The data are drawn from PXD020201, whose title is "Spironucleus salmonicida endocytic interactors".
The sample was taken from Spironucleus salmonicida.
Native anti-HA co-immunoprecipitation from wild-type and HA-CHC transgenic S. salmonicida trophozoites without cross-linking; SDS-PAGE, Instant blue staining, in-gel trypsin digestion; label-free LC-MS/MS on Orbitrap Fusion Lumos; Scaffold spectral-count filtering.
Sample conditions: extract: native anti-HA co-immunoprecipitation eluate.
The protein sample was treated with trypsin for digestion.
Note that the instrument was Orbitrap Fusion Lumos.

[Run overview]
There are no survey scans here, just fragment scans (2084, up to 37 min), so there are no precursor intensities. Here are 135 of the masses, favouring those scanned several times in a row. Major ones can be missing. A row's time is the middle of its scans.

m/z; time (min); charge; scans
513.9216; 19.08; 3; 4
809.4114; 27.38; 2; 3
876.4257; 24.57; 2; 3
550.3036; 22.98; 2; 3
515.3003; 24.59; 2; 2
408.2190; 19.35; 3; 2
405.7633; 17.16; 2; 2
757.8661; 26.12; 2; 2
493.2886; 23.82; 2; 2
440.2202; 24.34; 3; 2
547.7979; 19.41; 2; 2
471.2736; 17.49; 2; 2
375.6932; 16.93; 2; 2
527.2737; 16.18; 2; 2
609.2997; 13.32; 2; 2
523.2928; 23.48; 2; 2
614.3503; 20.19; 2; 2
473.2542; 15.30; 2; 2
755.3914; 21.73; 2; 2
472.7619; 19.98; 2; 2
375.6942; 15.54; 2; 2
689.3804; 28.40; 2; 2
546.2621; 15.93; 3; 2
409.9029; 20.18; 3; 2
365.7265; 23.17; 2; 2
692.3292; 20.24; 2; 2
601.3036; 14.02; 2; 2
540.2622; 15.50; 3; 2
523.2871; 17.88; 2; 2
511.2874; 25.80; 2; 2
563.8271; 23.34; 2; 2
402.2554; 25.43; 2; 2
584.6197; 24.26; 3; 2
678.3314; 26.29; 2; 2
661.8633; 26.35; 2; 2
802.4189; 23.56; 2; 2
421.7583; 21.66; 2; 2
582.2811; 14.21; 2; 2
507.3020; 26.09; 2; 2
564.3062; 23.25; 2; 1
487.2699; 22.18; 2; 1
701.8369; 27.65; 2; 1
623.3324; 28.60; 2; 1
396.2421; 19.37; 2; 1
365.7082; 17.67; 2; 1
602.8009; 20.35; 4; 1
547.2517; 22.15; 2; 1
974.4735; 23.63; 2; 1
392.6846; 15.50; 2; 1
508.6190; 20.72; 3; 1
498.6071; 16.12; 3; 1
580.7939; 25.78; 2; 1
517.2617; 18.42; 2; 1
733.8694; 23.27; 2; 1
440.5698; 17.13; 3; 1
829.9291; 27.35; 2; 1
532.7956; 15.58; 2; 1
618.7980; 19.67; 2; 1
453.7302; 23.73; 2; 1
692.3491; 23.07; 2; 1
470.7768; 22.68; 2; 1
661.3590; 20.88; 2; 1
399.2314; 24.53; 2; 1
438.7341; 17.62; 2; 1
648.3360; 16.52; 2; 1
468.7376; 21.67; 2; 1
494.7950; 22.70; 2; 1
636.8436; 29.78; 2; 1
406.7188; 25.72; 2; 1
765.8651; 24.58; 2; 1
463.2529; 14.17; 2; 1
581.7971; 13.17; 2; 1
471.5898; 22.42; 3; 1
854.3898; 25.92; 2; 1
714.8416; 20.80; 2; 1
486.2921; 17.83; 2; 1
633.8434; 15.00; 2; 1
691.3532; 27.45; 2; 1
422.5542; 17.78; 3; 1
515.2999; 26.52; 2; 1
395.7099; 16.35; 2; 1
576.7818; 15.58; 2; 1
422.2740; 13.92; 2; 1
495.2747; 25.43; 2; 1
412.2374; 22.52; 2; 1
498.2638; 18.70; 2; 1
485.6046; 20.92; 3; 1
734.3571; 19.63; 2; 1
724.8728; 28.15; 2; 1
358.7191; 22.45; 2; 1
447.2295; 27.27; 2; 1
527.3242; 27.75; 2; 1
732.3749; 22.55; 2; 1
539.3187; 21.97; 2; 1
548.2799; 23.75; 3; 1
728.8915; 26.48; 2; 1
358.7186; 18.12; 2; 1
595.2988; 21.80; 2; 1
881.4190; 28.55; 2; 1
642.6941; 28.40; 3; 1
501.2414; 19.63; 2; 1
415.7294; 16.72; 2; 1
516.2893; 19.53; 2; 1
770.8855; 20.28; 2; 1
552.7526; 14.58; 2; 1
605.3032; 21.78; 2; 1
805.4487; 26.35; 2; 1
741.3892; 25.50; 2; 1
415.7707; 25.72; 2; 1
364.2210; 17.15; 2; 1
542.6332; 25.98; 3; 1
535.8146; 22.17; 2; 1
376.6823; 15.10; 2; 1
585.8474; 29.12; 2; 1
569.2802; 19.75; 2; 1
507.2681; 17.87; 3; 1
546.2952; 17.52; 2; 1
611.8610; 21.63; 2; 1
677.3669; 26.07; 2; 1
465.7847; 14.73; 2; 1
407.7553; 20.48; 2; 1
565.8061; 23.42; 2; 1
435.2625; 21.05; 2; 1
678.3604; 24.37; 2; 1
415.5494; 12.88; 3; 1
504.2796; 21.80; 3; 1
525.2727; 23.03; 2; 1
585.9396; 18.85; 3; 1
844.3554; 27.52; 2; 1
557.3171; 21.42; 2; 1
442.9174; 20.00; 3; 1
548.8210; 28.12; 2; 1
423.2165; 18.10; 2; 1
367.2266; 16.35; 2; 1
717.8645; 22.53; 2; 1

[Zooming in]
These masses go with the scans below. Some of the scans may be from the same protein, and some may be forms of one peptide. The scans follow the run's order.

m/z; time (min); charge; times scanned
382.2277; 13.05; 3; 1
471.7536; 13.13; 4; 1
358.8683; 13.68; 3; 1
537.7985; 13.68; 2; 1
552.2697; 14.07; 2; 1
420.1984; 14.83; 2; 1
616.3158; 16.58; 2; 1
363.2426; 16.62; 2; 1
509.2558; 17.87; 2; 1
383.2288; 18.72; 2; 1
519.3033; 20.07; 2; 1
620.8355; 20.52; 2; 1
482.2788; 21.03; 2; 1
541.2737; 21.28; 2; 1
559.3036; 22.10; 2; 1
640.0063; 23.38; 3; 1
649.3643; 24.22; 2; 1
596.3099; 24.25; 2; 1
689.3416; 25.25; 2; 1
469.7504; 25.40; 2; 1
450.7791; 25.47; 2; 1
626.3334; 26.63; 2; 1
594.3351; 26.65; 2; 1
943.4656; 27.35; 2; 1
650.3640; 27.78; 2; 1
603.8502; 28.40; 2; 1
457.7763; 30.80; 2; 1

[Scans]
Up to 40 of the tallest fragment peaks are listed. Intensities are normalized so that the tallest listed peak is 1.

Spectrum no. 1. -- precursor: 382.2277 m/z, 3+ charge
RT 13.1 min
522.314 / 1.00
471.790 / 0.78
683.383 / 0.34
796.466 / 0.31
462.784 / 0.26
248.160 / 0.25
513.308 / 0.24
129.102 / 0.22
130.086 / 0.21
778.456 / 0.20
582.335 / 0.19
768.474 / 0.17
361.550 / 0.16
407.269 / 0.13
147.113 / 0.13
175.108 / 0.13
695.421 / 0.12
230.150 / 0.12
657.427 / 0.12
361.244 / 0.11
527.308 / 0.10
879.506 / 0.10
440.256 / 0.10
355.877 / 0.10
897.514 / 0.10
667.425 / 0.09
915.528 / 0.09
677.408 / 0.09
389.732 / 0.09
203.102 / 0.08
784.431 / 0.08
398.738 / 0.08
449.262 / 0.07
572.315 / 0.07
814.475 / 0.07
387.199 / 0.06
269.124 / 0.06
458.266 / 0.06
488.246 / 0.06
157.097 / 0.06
Top candidate: TTERPAKITK (0.99)
Source protein: Uncharacterized protein (SS50377_20858, A0A9P8S294)
Assigned peaks: y1-H2O 129.102, y1-NH3 130.086, y1 147.113, a2 175.108, b2 203.102, y2-H2O 230.150, y2 248.160, y3 361.244, int(TER) 387.199, y7 2+ 407.269, b8-H2O 2+ 440.256, b8 2+ 449.262, y8-H2O 2+ 462.784, y8 2+ 471.790, b4 488.246, y9-H2O 2+ 513.308, y9 2+ 522.314, y6 657.427, b7 784.431, b8-H2O 879.506, b8 897.514

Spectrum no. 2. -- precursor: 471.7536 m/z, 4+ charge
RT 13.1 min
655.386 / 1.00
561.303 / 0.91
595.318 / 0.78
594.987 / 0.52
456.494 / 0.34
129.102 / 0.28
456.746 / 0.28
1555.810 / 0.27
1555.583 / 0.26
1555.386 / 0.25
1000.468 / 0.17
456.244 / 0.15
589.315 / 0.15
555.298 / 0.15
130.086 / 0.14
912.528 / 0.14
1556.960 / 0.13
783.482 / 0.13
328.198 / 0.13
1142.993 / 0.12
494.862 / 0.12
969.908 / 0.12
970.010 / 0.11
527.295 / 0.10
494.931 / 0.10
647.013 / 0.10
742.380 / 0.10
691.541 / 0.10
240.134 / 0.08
Top candidate: TTERPANTTEKPTRGPK (0.90)
Source protein: Uncharacterized protein (SS50377_20858, A0A9P8S294)
Assigned peaks: y1-H2O 129.102, y1-NH3 130.086, y6 2+ 328.198, int(TEKP) 456.244, y15 3+ 561.303, y16 3+ 594.987, y16 3+ iso1 595.318, y6 655.386, y7 783.482, y8 912.528

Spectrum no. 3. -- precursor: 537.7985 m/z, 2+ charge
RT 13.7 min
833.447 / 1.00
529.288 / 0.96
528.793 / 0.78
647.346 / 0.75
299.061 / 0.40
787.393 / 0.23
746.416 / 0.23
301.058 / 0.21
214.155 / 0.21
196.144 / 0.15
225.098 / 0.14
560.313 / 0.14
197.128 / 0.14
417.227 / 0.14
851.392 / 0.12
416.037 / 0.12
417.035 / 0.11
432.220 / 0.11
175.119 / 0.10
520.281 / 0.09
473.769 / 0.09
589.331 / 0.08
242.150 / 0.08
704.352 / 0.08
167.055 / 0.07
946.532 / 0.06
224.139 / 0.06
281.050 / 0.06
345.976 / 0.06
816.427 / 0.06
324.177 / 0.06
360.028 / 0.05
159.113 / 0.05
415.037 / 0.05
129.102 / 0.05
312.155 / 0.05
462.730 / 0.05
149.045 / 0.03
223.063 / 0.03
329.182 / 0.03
Top candidate: QLSVSKQER (0.99)
Source protein: NADPH--hemoprotein reductase (SS50377_11507, V6LUK4)
Assigned peaks: y1 175.119, a2 214.155, b2-H2O 224.139, b2 242.150, b3-NH3 312.155, y5 2+ 324.177, b3 329.182, y7 2+ 417.227, y3 432.220, y8 2+ 473.769, parent-H2O 2+ 528.793, parent-NH3 2+ 529.288, y4 560.313, y5 647.346, y6 746.416, y7-NH3 816.427, y7 833.447, y8 946.532

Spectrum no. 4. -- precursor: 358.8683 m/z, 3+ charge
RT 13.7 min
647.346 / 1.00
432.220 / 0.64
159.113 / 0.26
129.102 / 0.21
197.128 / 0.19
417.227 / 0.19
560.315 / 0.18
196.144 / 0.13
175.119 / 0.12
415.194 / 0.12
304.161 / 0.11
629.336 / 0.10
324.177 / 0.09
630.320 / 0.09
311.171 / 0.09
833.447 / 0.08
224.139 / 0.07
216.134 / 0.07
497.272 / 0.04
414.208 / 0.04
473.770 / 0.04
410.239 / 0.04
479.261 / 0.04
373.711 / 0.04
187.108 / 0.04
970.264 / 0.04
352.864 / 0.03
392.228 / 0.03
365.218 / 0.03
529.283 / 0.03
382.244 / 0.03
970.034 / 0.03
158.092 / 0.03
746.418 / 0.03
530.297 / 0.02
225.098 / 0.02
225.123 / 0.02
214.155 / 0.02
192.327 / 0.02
Same neutral mass as scan 3, at another charge and at about the same time. Recurring here: scan 3's y3, y4, y5, y5 2+, y6, y7, y7 2+ and y8 2+.
Top candidate: QLSVSKQER (0.99)
Source protein: NADPH--hemoprotein reductase (SS50377_11507, V6LUK4)
Assigned peaks: y1-NH3 158.092, int(SV-CO) 159.113, y1 175.119, int(SV) 187.108, a2 214.155, int(SK) 216.134, b2-H2O 224.139, b2-NH3 225.123, y2 304.161, b3-H2O 311.171, y5 2+ 324.177, parent-H2O 3+ 352.864, y6 2+ 373.711, b4-H2O 410.239, y3-H2O 414.208, y3-NH3 415.194, y7 2+ 417.227, y3 432.220, y8 2+ 473.770, b5-H2O 497.272, y4 560.315, y5-H2O 629.336, y5-NH3 630.320, y5 647.346, y6 746.418, y7 833.447

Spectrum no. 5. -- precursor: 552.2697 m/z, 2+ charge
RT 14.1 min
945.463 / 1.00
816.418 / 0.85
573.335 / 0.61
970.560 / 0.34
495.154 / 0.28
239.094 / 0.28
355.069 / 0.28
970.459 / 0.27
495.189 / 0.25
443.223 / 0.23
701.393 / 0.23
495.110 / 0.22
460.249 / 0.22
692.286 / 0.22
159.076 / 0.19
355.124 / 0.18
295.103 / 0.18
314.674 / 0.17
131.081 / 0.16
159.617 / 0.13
Top candidate: SAEDQLQGQK (0.99)
Source protein: Uncharacterized protein (SS50377_23115, V6LB94)
Assigned peaks: a2 131.081, b2 159.076, y4-NH3 443.223, y4 460.249, y5 573.335, y6 701.393, y7 816.418, y8 945.463

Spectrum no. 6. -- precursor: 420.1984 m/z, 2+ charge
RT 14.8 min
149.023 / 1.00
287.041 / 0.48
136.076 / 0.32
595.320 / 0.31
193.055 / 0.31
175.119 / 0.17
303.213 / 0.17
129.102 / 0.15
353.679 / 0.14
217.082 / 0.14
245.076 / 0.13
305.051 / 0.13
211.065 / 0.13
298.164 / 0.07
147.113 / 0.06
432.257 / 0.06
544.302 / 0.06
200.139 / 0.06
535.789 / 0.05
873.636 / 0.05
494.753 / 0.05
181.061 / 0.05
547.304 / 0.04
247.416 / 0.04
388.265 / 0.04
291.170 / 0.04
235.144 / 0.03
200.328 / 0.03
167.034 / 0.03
Top candidate: no confident match

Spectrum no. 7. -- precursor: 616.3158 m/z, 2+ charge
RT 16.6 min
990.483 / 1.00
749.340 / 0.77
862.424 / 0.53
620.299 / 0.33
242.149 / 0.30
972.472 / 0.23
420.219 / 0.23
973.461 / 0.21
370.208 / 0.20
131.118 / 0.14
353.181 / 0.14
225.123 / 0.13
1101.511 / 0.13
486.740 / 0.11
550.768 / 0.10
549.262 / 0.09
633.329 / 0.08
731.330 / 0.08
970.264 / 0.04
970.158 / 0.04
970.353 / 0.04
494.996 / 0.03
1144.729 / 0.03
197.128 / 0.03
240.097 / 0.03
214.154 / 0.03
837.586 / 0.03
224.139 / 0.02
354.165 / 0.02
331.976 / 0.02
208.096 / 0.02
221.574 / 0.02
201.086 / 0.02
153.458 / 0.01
Top candidate: LQQIEAESGTR (0.99)
Source protein: Axoneme central apparatus protein (SS50377_10027, V6M803)
Assigned peaks: int(EA) 201.086, a2 214.154, b2-H2O 224.139, b2-NH3 225.123, b2 242.149, b3-NH3 353.181, b3 370.208, y4 420.219, y9-H2O 2+ 486.740, y5 549.262, y10-H2O 2+ 550.768, y6 620.299, y7-H2O 731.330, y7 749.340, y8 862.424, y9-H2O 972.472, y9-NH3 973.461, y9 990.483, y10-NH3 1101.511

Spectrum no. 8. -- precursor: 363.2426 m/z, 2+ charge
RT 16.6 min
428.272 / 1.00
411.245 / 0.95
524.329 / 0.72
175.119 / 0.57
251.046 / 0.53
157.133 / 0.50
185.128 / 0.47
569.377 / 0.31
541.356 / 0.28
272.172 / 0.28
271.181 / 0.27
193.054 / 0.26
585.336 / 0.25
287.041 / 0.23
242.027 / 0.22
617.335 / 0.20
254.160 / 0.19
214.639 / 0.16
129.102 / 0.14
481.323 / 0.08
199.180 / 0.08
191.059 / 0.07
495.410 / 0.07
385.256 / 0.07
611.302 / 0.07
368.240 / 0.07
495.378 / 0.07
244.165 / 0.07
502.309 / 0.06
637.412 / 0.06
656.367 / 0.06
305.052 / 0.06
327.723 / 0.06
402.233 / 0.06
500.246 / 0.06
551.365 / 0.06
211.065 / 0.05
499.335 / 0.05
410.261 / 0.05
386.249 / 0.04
Top candidate: no reliable match

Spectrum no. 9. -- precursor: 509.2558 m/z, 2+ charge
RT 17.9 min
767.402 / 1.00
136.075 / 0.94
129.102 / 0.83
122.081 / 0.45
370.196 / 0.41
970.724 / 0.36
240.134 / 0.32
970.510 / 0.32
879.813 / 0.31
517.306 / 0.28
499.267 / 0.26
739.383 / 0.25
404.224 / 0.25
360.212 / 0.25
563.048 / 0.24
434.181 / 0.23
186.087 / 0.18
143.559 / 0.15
Top candidate: YSSYIQTR (0.60); anything else (0.40)
Source protein: Uncharacterized protein (SS50377_13775, V6LNK9), if the peptide is right
Assigned peaks: Imm-Y 136.075, y3 404.224, y4 517.306, y6 767.402

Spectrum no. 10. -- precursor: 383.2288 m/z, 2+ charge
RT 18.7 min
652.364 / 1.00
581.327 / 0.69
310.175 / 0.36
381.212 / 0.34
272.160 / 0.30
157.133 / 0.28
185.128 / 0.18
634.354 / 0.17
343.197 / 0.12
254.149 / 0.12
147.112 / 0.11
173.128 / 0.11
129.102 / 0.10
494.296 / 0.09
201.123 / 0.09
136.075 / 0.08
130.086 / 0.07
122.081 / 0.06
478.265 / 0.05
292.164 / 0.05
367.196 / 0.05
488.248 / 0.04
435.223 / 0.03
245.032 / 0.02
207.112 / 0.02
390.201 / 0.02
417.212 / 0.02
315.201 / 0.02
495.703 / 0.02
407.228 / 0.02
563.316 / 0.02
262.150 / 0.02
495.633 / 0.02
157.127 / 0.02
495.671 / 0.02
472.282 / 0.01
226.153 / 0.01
Top candidate: IASIAYK (0.99)
Source protein: Uncharacterized protein (SS50377_20858, A0A9P8S294)
Assigned peaks: y1-H2O 129.102, y1-NH3 130.086, Imm-Y 136.075, y1 147.112, a2 157.133, int(SI-CO) 173.128, b2 185.128, int(SI) 201.123, b3-H2O 254.149, b3 272.160, y2-H2O 292.164, y2 310.175, int(ASIA) 343.197, y3 381.212, int(SIAY) 435.223, y4 494.296, y5-H2O 563.316, y5 581.327, y6-H2O 634.354, y6 652.364

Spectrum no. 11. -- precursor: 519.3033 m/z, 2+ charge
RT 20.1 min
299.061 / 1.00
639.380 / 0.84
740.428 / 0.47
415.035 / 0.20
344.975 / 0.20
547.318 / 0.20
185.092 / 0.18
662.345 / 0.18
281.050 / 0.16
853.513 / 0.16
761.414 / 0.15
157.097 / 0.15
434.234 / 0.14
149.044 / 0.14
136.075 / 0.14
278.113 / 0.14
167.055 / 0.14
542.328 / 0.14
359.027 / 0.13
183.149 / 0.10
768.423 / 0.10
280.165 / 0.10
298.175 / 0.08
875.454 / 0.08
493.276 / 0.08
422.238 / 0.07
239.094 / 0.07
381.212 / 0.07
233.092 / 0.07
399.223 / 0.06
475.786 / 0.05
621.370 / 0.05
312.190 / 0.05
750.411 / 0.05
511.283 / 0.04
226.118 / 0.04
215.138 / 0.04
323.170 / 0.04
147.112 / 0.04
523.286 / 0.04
Top candidate: SPITPPQVAK (0.99)
Source protein: Uncharacterized protein (SS50377_15733, V6LIP7)
Assigned peaks: y1 147.112, a2 157.097, b2 185.092, b3-H2O 280.165, b3 298.175, int(PIT) 312.190, int(PPQ) 323.170, b4-H2O 381.212, b4 399.223, int(PPQV) 422.238, y9 2+ 475.786, int(PPQVA) 493.276, y5 542.328, y6 639.380, y7 740.428, y8 853.513
Looks chimeric with: YNVDIGTTR (2+), giving b2 278.113, y4 434.234, y5 547.318, y6 662.345, y7 761.414, y8 875.454

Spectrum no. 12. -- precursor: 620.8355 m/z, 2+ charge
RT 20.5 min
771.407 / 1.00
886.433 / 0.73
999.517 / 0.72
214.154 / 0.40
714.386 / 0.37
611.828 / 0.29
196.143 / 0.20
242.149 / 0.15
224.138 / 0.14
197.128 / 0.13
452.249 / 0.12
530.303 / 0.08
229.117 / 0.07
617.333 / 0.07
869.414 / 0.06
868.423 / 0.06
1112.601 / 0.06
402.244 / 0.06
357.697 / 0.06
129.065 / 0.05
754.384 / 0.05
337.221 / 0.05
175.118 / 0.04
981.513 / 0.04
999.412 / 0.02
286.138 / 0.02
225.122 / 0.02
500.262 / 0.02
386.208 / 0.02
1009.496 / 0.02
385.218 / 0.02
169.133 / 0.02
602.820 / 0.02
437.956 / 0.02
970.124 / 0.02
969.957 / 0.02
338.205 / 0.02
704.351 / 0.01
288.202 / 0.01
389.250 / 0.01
Top candidate: QIIDGPSQNLR (0.99)
Source protein: NADPH--hemoprotein reductase (SS50377_11507, V6LUK4)
Assigned peaks: y1 175.118, a2 214.154, b2-H2O 224.138, b2-NH3 225.122, int(ID) 229.117, b2 242.149, int(IDG) 286.138, y2 288.202, b3-H2O 337.221, b3-NH3 338.205, y6 2+ 357.697, y3-NH3 385.218, y7 2+ 386.208, y3 402.244, b4-H2O 452.249, y9 2+ 500.262, y4 530.303, parent-H2O 2+ 611.828, y5 617.333, y6 714.386, y7-NH3 754.384, y7 771.407, y8-H2O 868.423, y8-NH3 869.414, y8 886.433, y9-H2O 981.513, y9 999.517, y10 1112.601

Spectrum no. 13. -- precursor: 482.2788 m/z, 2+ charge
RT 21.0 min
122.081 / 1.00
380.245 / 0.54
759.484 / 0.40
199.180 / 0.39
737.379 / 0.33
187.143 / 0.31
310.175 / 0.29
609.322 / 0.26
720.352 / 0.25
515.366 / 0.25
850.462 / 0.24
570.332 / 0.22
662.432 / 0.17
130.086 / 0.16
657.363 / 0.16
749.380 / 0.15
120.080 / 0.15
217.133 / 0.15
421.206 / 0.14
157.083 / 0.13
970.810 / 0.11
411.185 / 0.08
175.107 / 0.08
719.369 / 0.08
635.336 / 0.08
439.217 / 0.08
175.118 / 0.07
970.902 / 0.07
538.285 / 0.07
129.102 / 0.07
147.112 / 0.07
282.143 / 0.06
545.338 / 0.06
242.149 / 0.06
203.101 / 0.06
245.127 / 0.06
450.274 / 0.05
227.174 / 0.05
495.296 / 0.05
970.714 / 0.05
Top candidate: ILQAVEYK (0.99)
Source protein: Uncharacterized protein (SS50377_23115, V6LB94)
Assigned peaks: y1-H2O 129.102, y1-NH3 130.086, y1 147.112, a2 199.180, b2 227.174, y2 310.175, y3-H2O 421.206, y3 439.217, y4 538.285, y5 609.322, y6-H2O 719.369, y6-NH3 720.352, y6 737.379, y7 850.462

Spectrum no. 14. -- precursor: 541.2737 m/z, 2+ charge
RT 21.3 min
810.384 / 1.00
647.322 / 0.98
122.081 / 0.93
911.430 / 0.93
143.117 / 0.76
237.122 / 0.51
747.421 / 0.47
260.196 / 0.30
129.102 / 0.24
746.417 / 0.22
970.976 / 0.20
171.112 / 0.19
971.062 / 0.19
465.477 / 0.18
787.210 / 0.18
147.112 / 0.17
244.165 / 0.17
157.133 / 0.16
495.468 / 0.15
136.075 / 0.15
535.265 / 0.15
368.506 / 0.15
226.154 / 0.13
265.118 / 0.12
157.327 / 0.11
Top candidate: GLTYEEEIK (0.99)
Source protein: ABC transporter family protein (SS50377_15469, V6LIQ0)
Assigned peaks: y1-H2O 129.102, Imm-Y 136.075, a2 143.117, y1 147.112, b2 171.112, int(TY-CO) 237.122, a3 244.165, y2 260.196, int(TY) 265.118, y5 647.322, y6 810.384, y7 911.430

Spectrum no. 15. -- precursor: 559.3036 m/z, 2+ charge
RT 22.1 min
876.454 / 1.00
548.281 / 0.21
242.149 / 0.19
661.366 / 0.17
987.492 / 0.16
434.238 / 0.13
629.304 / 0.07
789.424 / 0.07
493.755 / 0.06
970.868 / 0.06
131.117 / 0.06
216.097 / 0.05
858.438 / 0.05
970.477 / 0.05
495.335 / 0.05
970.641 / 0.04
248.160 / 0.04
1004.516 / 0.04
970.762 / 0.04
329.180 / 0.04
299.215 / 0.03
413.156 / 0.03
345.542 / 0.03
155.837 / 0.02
Top candidate: IQSQLNWTK (0.99)
Source protein: Uncharacterized protein (SS50377_20858, A0A9P8S294)
Assigned peaks: int(QS) 216.097, b2 242.149, y2 248.160, b3 329.180, y3 434.238, y8-H2O 2+ 493.755, y4 548.281, y5 661.366, y6 789.424, y7-H2O 858.438, y7 876.454, y8-NH3 987.492, y8 1004.516

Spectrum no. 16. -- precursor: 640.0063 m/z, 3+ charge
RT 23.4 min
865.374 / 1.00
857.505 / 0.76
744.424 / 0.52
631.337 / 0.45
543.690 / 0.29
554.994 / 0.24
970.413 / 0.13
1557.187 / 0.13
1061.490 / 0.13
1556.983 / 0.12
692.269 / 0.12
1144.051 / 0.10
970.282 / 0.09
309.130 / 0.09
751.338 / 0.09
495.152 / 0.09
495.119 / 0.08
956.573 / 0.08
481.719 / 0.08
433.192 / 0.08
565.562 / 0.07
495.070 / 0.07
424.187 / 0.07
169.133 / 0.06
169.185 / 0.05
Top candidate: YRNTDTNPVILSVNSPK (0.90)
Source protein: Uncharacterized protein (SS50377_15733, V6LIP7)
Assigned peaks: b7-H2O 2+ 424.187, b7 2+ 433.192, b8 2+ 481.719, y6 631.337, y7 744.424, b6 751.338, y8 857.505, b7 865.374, y9 956.573, b9 1061.490

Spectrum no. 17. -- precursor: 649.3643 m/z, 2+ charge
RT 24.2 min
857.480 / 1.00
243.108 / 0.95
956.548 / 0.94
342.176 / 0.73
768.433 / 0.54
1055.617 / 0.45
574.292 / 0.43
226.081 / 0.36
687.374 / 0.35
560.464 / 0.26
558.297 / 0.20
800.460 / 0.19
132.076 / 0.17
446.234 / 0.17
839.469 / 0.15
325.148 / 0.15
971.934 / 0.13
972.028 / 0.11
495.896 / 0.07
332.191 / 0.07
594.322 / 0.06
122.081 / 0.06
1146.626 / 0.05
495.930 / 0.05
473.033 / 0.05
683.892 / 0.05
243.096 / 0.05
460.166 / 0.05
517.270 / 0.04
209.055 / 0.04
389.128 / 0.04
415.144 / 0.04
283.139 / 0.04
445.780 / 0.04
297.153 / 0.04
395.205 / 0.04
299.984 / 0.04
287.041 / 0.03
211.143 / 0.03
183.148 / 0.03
Top candidate: NQVVGLLGANGAGK (0.99)
Source protein: ABC transporter family protein (SS50377_15469, V6LIQ0)
Assigned peaks: b2-NH3 226.081, b2 243.108, b3-NH3 325.148, y4 332.191, b3 342.176, y5 446.234, y6 517.270, y7 574.292, b6-NH3 594.322, y8 687.374, y9 800.460, y10 857.480, y11 956.548, y12 1055.617

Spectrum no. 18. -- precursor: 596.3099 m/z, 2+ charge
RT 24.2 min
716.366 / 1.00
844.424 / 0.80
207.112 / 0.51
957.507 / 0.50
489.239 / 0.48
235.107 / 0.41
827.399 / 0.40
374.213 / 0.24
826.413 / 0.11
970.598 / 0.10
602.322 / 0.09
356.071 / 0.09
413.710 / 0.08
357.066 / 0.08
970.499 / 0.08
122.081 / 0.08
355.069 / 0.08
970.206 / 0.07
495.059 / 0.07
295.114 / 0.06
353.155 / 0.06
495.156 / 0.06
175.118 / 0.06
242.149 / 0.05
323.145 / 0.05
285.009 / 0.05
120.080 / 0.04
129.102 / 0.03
Top candidate: SFIQNIDQAR (0.99)
Source protein: Uncharacterized protein (SS50377_14102, V6LPD9)
Assigned peaks: Imm-F 120.080, y1 175.118, a2 207.112, b2 235.107, int(IQ) 242.149, y3 374.213, y7-H2O 2+ 413.710, y4 489.239, y5 602.322, y6 716.366, y7-H2O 826.413, y7-NH3 827.399, y7 844.424, y8 957.507

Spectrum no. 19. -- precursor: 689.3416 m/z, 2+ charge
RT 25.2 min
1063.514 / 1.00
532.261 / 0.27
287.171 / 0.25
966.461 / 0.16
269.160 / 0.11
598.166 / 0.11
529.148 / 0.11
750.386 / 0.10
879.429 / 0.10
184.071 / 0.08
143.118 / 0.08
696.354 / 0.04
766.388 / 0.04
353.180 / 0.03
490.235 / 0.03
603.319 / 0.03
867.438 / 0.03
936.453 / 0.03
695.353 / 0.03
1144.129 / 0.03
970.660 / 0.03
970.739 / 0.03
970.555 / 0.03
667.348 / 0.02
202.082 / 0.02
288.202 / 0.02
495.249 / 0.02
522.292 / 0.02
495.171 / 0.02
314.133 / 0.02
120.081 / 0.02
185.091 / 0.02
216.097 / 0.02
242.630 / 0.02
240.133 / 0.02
Top candidate: GSGIPSEFLNNSR (0.99)
Source protein: DNA-directed RNA polymerase III subunit RPC3 (SS50377_16092, V6LIF0)
Assigned peaks: Imm-F 120.081, b3-H2O 184.071, int(PS) 185.091, b3 202.082, int(PSE) 314.133, y4 490.235, y9 2+ 532.261, y5 603.319, y6 750.386, y7 879.429, y8 966.461, y9 1063.514

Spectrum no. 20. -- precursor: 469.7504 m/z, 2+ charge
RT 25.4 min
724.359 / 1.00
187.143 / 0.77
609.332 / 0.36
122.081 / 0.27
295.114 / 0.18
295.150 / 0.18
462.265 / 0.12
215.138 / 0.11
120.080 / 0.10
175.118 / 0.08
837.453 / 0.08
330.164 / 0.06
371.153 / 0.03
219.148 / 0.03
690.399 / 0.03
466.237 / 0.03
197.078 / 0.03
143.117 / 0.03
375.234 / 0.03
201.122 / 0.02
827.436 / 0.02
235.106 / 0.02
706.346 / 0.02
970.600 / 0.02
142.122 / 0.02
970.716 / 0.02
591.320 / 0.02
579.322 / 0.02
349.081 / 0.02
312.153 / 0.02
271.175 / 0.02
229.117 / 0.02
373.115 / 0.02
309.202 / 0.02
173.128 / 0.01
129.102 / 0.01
Top candidate: TLDFSSIR (0.99)
Source protein: NADPH--hemoprotein reductase (SS50377_11507, V6LUK4)
Assigned peaks: Imm-F 120.080, int(SI-CO) 173.128, y1 175.118, a2 187.143, int(SI) 201.122, b2 215.138, int(LD) 229.117, int(FS) 235.106, y2-NH3 271.175, b3-H2O 312.153, b3 330.164, y3 375.234, y4 462.265, y5-H2O 591.320, y5 609.332, y6-H2O 706.346, y6 724.359

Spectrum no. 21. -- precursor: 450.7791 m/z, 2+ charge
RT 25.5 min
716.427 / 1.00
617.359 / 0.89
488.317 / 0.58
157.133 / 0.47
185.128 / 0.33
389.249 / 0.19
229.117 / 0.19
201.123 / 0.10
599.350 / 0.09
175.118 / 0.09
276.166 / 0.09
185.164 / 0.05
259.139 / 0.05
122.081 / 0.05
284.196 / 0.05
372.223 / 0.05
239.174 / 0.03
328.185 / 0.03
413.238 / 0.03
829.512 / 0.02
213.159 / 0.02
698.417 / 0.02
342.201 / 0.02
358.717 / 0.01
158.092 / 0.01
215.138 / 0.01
Top candidate: ALVEVLTR (0.99)
Source protein: Uncharacterized protein (SS50377_20858, A0A9P8S294)
Assigned peaks: a2 157.133, y1-NH3 158.092, y1 175.118, b2 185.128, int(LV-CO) 185.164, int(VE-CO) 201.123, int(LV) 213.159, int(LT) 215.138, int(VE) 229.117, y2-NH3 259.139, y2 276.166, b3 284.196, int(VEV) 328.185, int(LVE) 342.201, y6 2+ 358.717, y3-NH3 372.223, y3 389.249, b4 413.238, y4 488.317, y5-H2O 599.350, y5 617.359, y6-H2O 698.417, y6 716.427, y7 829.512

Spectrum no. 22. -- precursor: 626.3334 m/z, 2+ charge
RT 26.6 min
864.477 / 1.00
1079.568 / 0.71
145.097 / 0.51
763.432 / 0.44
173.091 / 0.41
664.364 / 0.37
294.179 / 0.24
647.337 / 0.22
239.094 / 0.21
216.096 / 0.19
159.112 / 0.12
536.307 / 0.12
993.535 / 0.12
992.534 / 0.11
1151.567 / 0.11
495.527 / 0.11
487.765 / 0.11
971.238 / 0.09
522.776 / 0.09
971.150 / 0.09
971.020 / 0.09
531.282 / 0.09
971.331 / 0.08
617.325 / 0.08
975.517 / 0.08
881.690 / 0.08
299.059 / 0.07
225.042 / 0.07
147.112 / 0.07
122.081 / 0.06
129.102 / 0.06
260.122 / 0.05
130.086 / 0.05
Top candidate: TASQTVQELFK (0.99)
Source protein: DNA-directed RNA polymerase III subunit RPC3 (SS50377_16092, V6LIF0)
Assigned peaks: y1-H2O 129.102, y1-NH3 130.086, a2 145.097, y1 147.112, b2 173.091, int(SQ) 216.096, b3 260.122, y2 294.179, y8-H2O 2+ 487.765, y9-H2O 2+ 531.282, y4 536.307, parent-H2O 2+ 617.325, y5-NH3 647.337, y5 664.364, y6 763.432, y7 864.477, y8-NH3 975.517, y8 992.534, y8 iso1 993.535, y9 1079.568

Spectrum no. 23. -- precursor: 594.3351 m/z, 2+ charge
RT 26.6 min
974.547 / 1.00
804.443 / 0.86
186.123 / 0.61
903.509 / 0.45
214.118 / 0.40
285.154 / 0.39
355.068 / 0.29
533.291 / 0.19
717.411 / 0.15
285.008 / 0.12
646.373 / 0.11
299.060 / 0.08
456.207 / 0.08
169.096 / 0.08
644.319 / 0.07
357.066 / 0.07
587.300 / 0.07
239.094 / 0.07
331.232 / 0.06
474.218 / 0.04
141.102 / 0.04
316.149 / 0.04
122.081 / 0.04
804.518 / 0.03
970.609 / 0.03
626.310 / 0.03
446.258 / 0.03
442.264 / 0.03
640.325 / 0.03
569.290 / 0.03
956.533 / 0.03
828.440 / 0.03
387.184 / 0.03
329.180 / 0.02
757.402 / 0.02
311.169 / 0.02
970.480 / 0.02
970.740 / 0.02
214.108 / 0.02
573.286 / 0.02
Top candidate: NVAVSALSDIAK (0.99)
Source protein: Axoneme central apparatus protein (SS50377_10027, V6M803)
Assigned peaks: a2 186.123, b2 214.118, b3 285.154, int(LSD) 316.149, int(AVSA) 329.180, y3 331.232, int(ALSD) 387.184, y4 446.258, y5 533.291, y6 646.373, y7 717.411, y8 804.443, y9 903.509, y10-H2O 956.533, y10 974.547

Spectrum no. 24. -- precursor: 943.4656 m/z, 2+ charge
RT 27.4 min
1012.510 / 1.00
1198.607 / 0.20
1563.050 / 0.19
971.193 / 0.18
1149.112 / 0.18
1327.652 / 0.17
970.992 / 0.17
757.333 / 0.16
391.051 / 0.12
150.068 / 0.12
Top candidate: STLEQESVPVDIYYSR (0.60); anything else (0.40)
Source protein: Uncharacterized protein (SS50377_17699, V6LG88), if the peptide is right
Assigned peaks: b7-H2O 757.333, y8 1012.510, y10 1198.607, y11 1327.652

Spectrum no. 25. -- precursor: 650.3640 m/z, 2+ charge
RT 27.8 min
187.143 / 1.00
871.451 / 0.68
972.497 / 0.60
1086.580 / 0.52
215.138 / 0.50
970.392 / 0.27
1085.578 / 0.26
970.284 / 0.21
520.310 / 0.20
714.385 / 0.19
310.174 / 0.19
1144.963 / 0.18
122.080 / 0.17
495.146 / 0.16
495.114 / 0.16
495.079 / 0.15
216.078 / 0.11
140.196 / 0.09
Top candidate: TLLTTYSPIYK (0.99)
Source protein: Uncharacterized protein (SS50377_13775, V6LNK9)
Assigned peaks: a2 187.143, b2 215.138, y2 310.174, y4 520.310, y7 871.451, y8 972.497, y9 1085.578

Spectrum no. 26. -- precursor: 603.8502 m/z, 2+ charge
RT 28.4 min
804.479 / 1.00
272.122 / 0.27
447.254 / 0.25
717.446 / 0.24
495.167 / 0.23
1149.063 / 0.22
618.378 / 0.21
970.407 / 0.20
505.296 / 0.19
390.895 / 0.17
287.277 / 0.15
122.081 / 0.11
Top candidate: STTLSVLTGSLK (0.90)
Source protein: ABC transporter family protein (SS50377_15469, V6LIQ0)
Assigned peaks: b3-H2O 272.122, y5 505.296, y6 618.378, y7 717.446, y8 804.479

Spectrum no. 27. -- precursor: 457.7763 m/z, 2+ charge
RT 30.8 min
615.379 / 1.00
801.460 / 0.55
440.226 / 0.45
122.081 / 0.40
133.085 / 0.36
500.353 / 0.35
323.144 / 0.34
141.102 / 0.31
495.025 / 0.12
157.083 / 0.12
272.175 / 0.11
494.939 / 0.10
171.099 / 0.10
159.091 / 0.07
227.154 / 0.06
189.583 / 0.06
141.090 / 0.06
Top candidate: IWDVILR (0.80); anything else (0.20)
Source protein: ABC transporter family protein (SS50377_15469, V6LIQ0), if the peptide is right
Assigned peaks: Imm-W 159.091, a2 272.175, y4 500.353, y5 615.379, y6 801.460

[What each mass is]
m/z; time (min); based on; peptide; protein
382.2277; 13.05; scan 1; TTERPAKITK; Uncharacterized protein (A0A9P8S294)
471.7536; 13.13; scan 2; TTERPANTTEKPTRGPK; Uncharacterized protein (A0A9P8S294)
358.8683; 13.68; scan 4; QLSVSKQER; NADPH--hemoprotein reductase (V6LUK4)
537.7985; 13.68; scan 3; QLSVSKQER; NADPH--hemoprotein reductase (V6LUK4)
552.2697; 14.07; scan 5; SAEDQLQGQK; Uncharacterized protein (V6LB94)
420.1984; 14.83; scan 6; unassigned; -
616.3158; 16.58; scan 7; LQQIEAESGTR; Axoneme central apparatus protein (V6M803)
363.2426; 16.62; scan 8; unassigned; -
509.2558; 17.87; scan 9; YSSYIQTR (uncertain); Uncharacterized protein (V6LNK9), if the peptide is right
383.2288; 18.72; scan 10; IASIAYK; Uncharacterized protein (A0A9P8S294)
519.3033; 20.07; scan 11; SPITPPQVAK; Uncharacterized protein (V6LIP7)
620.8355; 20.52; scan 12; QIIDGPSQNLR; NADPH--hemoprotein reductase (V6LUK4)
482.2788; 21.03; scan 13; ILQAVEYK; Uncharacterized protein (V6LB94)
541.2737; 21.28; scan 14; GLTYEEEIK; ABC transporter family protein (V6LIQ0)
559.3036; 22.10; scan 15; IQSQLNWTK; Uncharacterized protein (A0A9P8S294)
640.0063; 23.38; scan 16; YRNTDTNPVILSVNSPK; Uncharacterized protein (V6LIP7)
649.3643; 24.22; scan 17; NQVVGLLGANGAGK; ABC transporter family protein (V6LIQ0)
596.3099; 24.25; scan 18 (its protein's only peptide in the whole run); SFIQNIDQAR; Uncharacterized protein (V6LPD9) (rests on one peptide)
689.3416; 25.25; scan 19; GSGIPSEFLNNSR; DNA-directed RNA polymerase III subunit RPC3 (V6LIF0)
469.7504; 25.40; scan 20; TLDFSSIR; NADPH--hemoprotein reductase (V6LUK4)
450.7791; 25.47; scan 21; ALVEVLTR; Uncharacterized protein (A0A9P8S294)
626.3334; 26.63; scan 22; TASQTVQELFK; DNA-directed RNA polymerase III subunit RPC3 (V6LIF0)
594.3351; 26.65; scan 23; NVAVSALSDIAK; Axoneme central apparatus protein (V6M803)
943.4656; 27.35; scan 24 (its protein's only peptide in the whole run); STLEQESVPVDIYYSR (uncertain); Uncharacterized protein (V6LG88), if the peptide is right (rests on one peptide)
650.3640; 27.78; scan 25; TLLTTYSPIYK; Uncharacterized protein (V6LNK9)
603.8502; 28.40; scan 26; STTLSVLTGSLK; ABC transporter family protein (V6LIQ0)
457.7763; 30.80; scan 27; IWDVILR (uncertain); ABC transporter family protein (V6LIQ0), if the peptide is right

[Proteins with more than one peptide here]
- Scans 1, 2, 10, 15 and 21: 5 peptides of Uncharacterized protein (SS50377_20858, A0A9P8S294). These scans cover residues 80-88, 128-134, 267-276, 287-303 and 359-366 of its 381 residues.
- Scans 3, 4, 12 and 20: 3 peptides of NADPH--hemoprotein reductase (SS50377_11507, V6LUK4). These scans cover residues 27-35, 143-150 and 305-315 of its 383 residues.
- Scans 5 and 13: 2 peptides of Uncharacterized protein (SS50377_23115, V6LB94). These scans cover residues 107-116 and 328-335 of its 367 residues.
- Scans 7 and 23: 2 peptides of Axoneme central apparatus protein (SS50377_10027, V6M803). These scans cover residues 186-197 and 460-470 of its 502 residues.
- Scans 11 and 16: 2 peptides of Uncharacterized protein (SS50377_15733, V6LIP7). These scans cover residues 70-86 and 181-190 of its 345 residues.
- Scans 14, 17 and 26: 3 peptides of ABC transporter family protein (SS50377_15469, V6LIQ0). These scans cover residues 578-603 and 654-662 of its 920 residues. Scan 27 may belong here too.
- Scans 19 and 22: 2 peptides of DNA-directed RNA polymerase III subunit RPC3 (SS50377_16092, V6LIF0). These scans cover residues 98-110 and 333-343 of its 418 residues.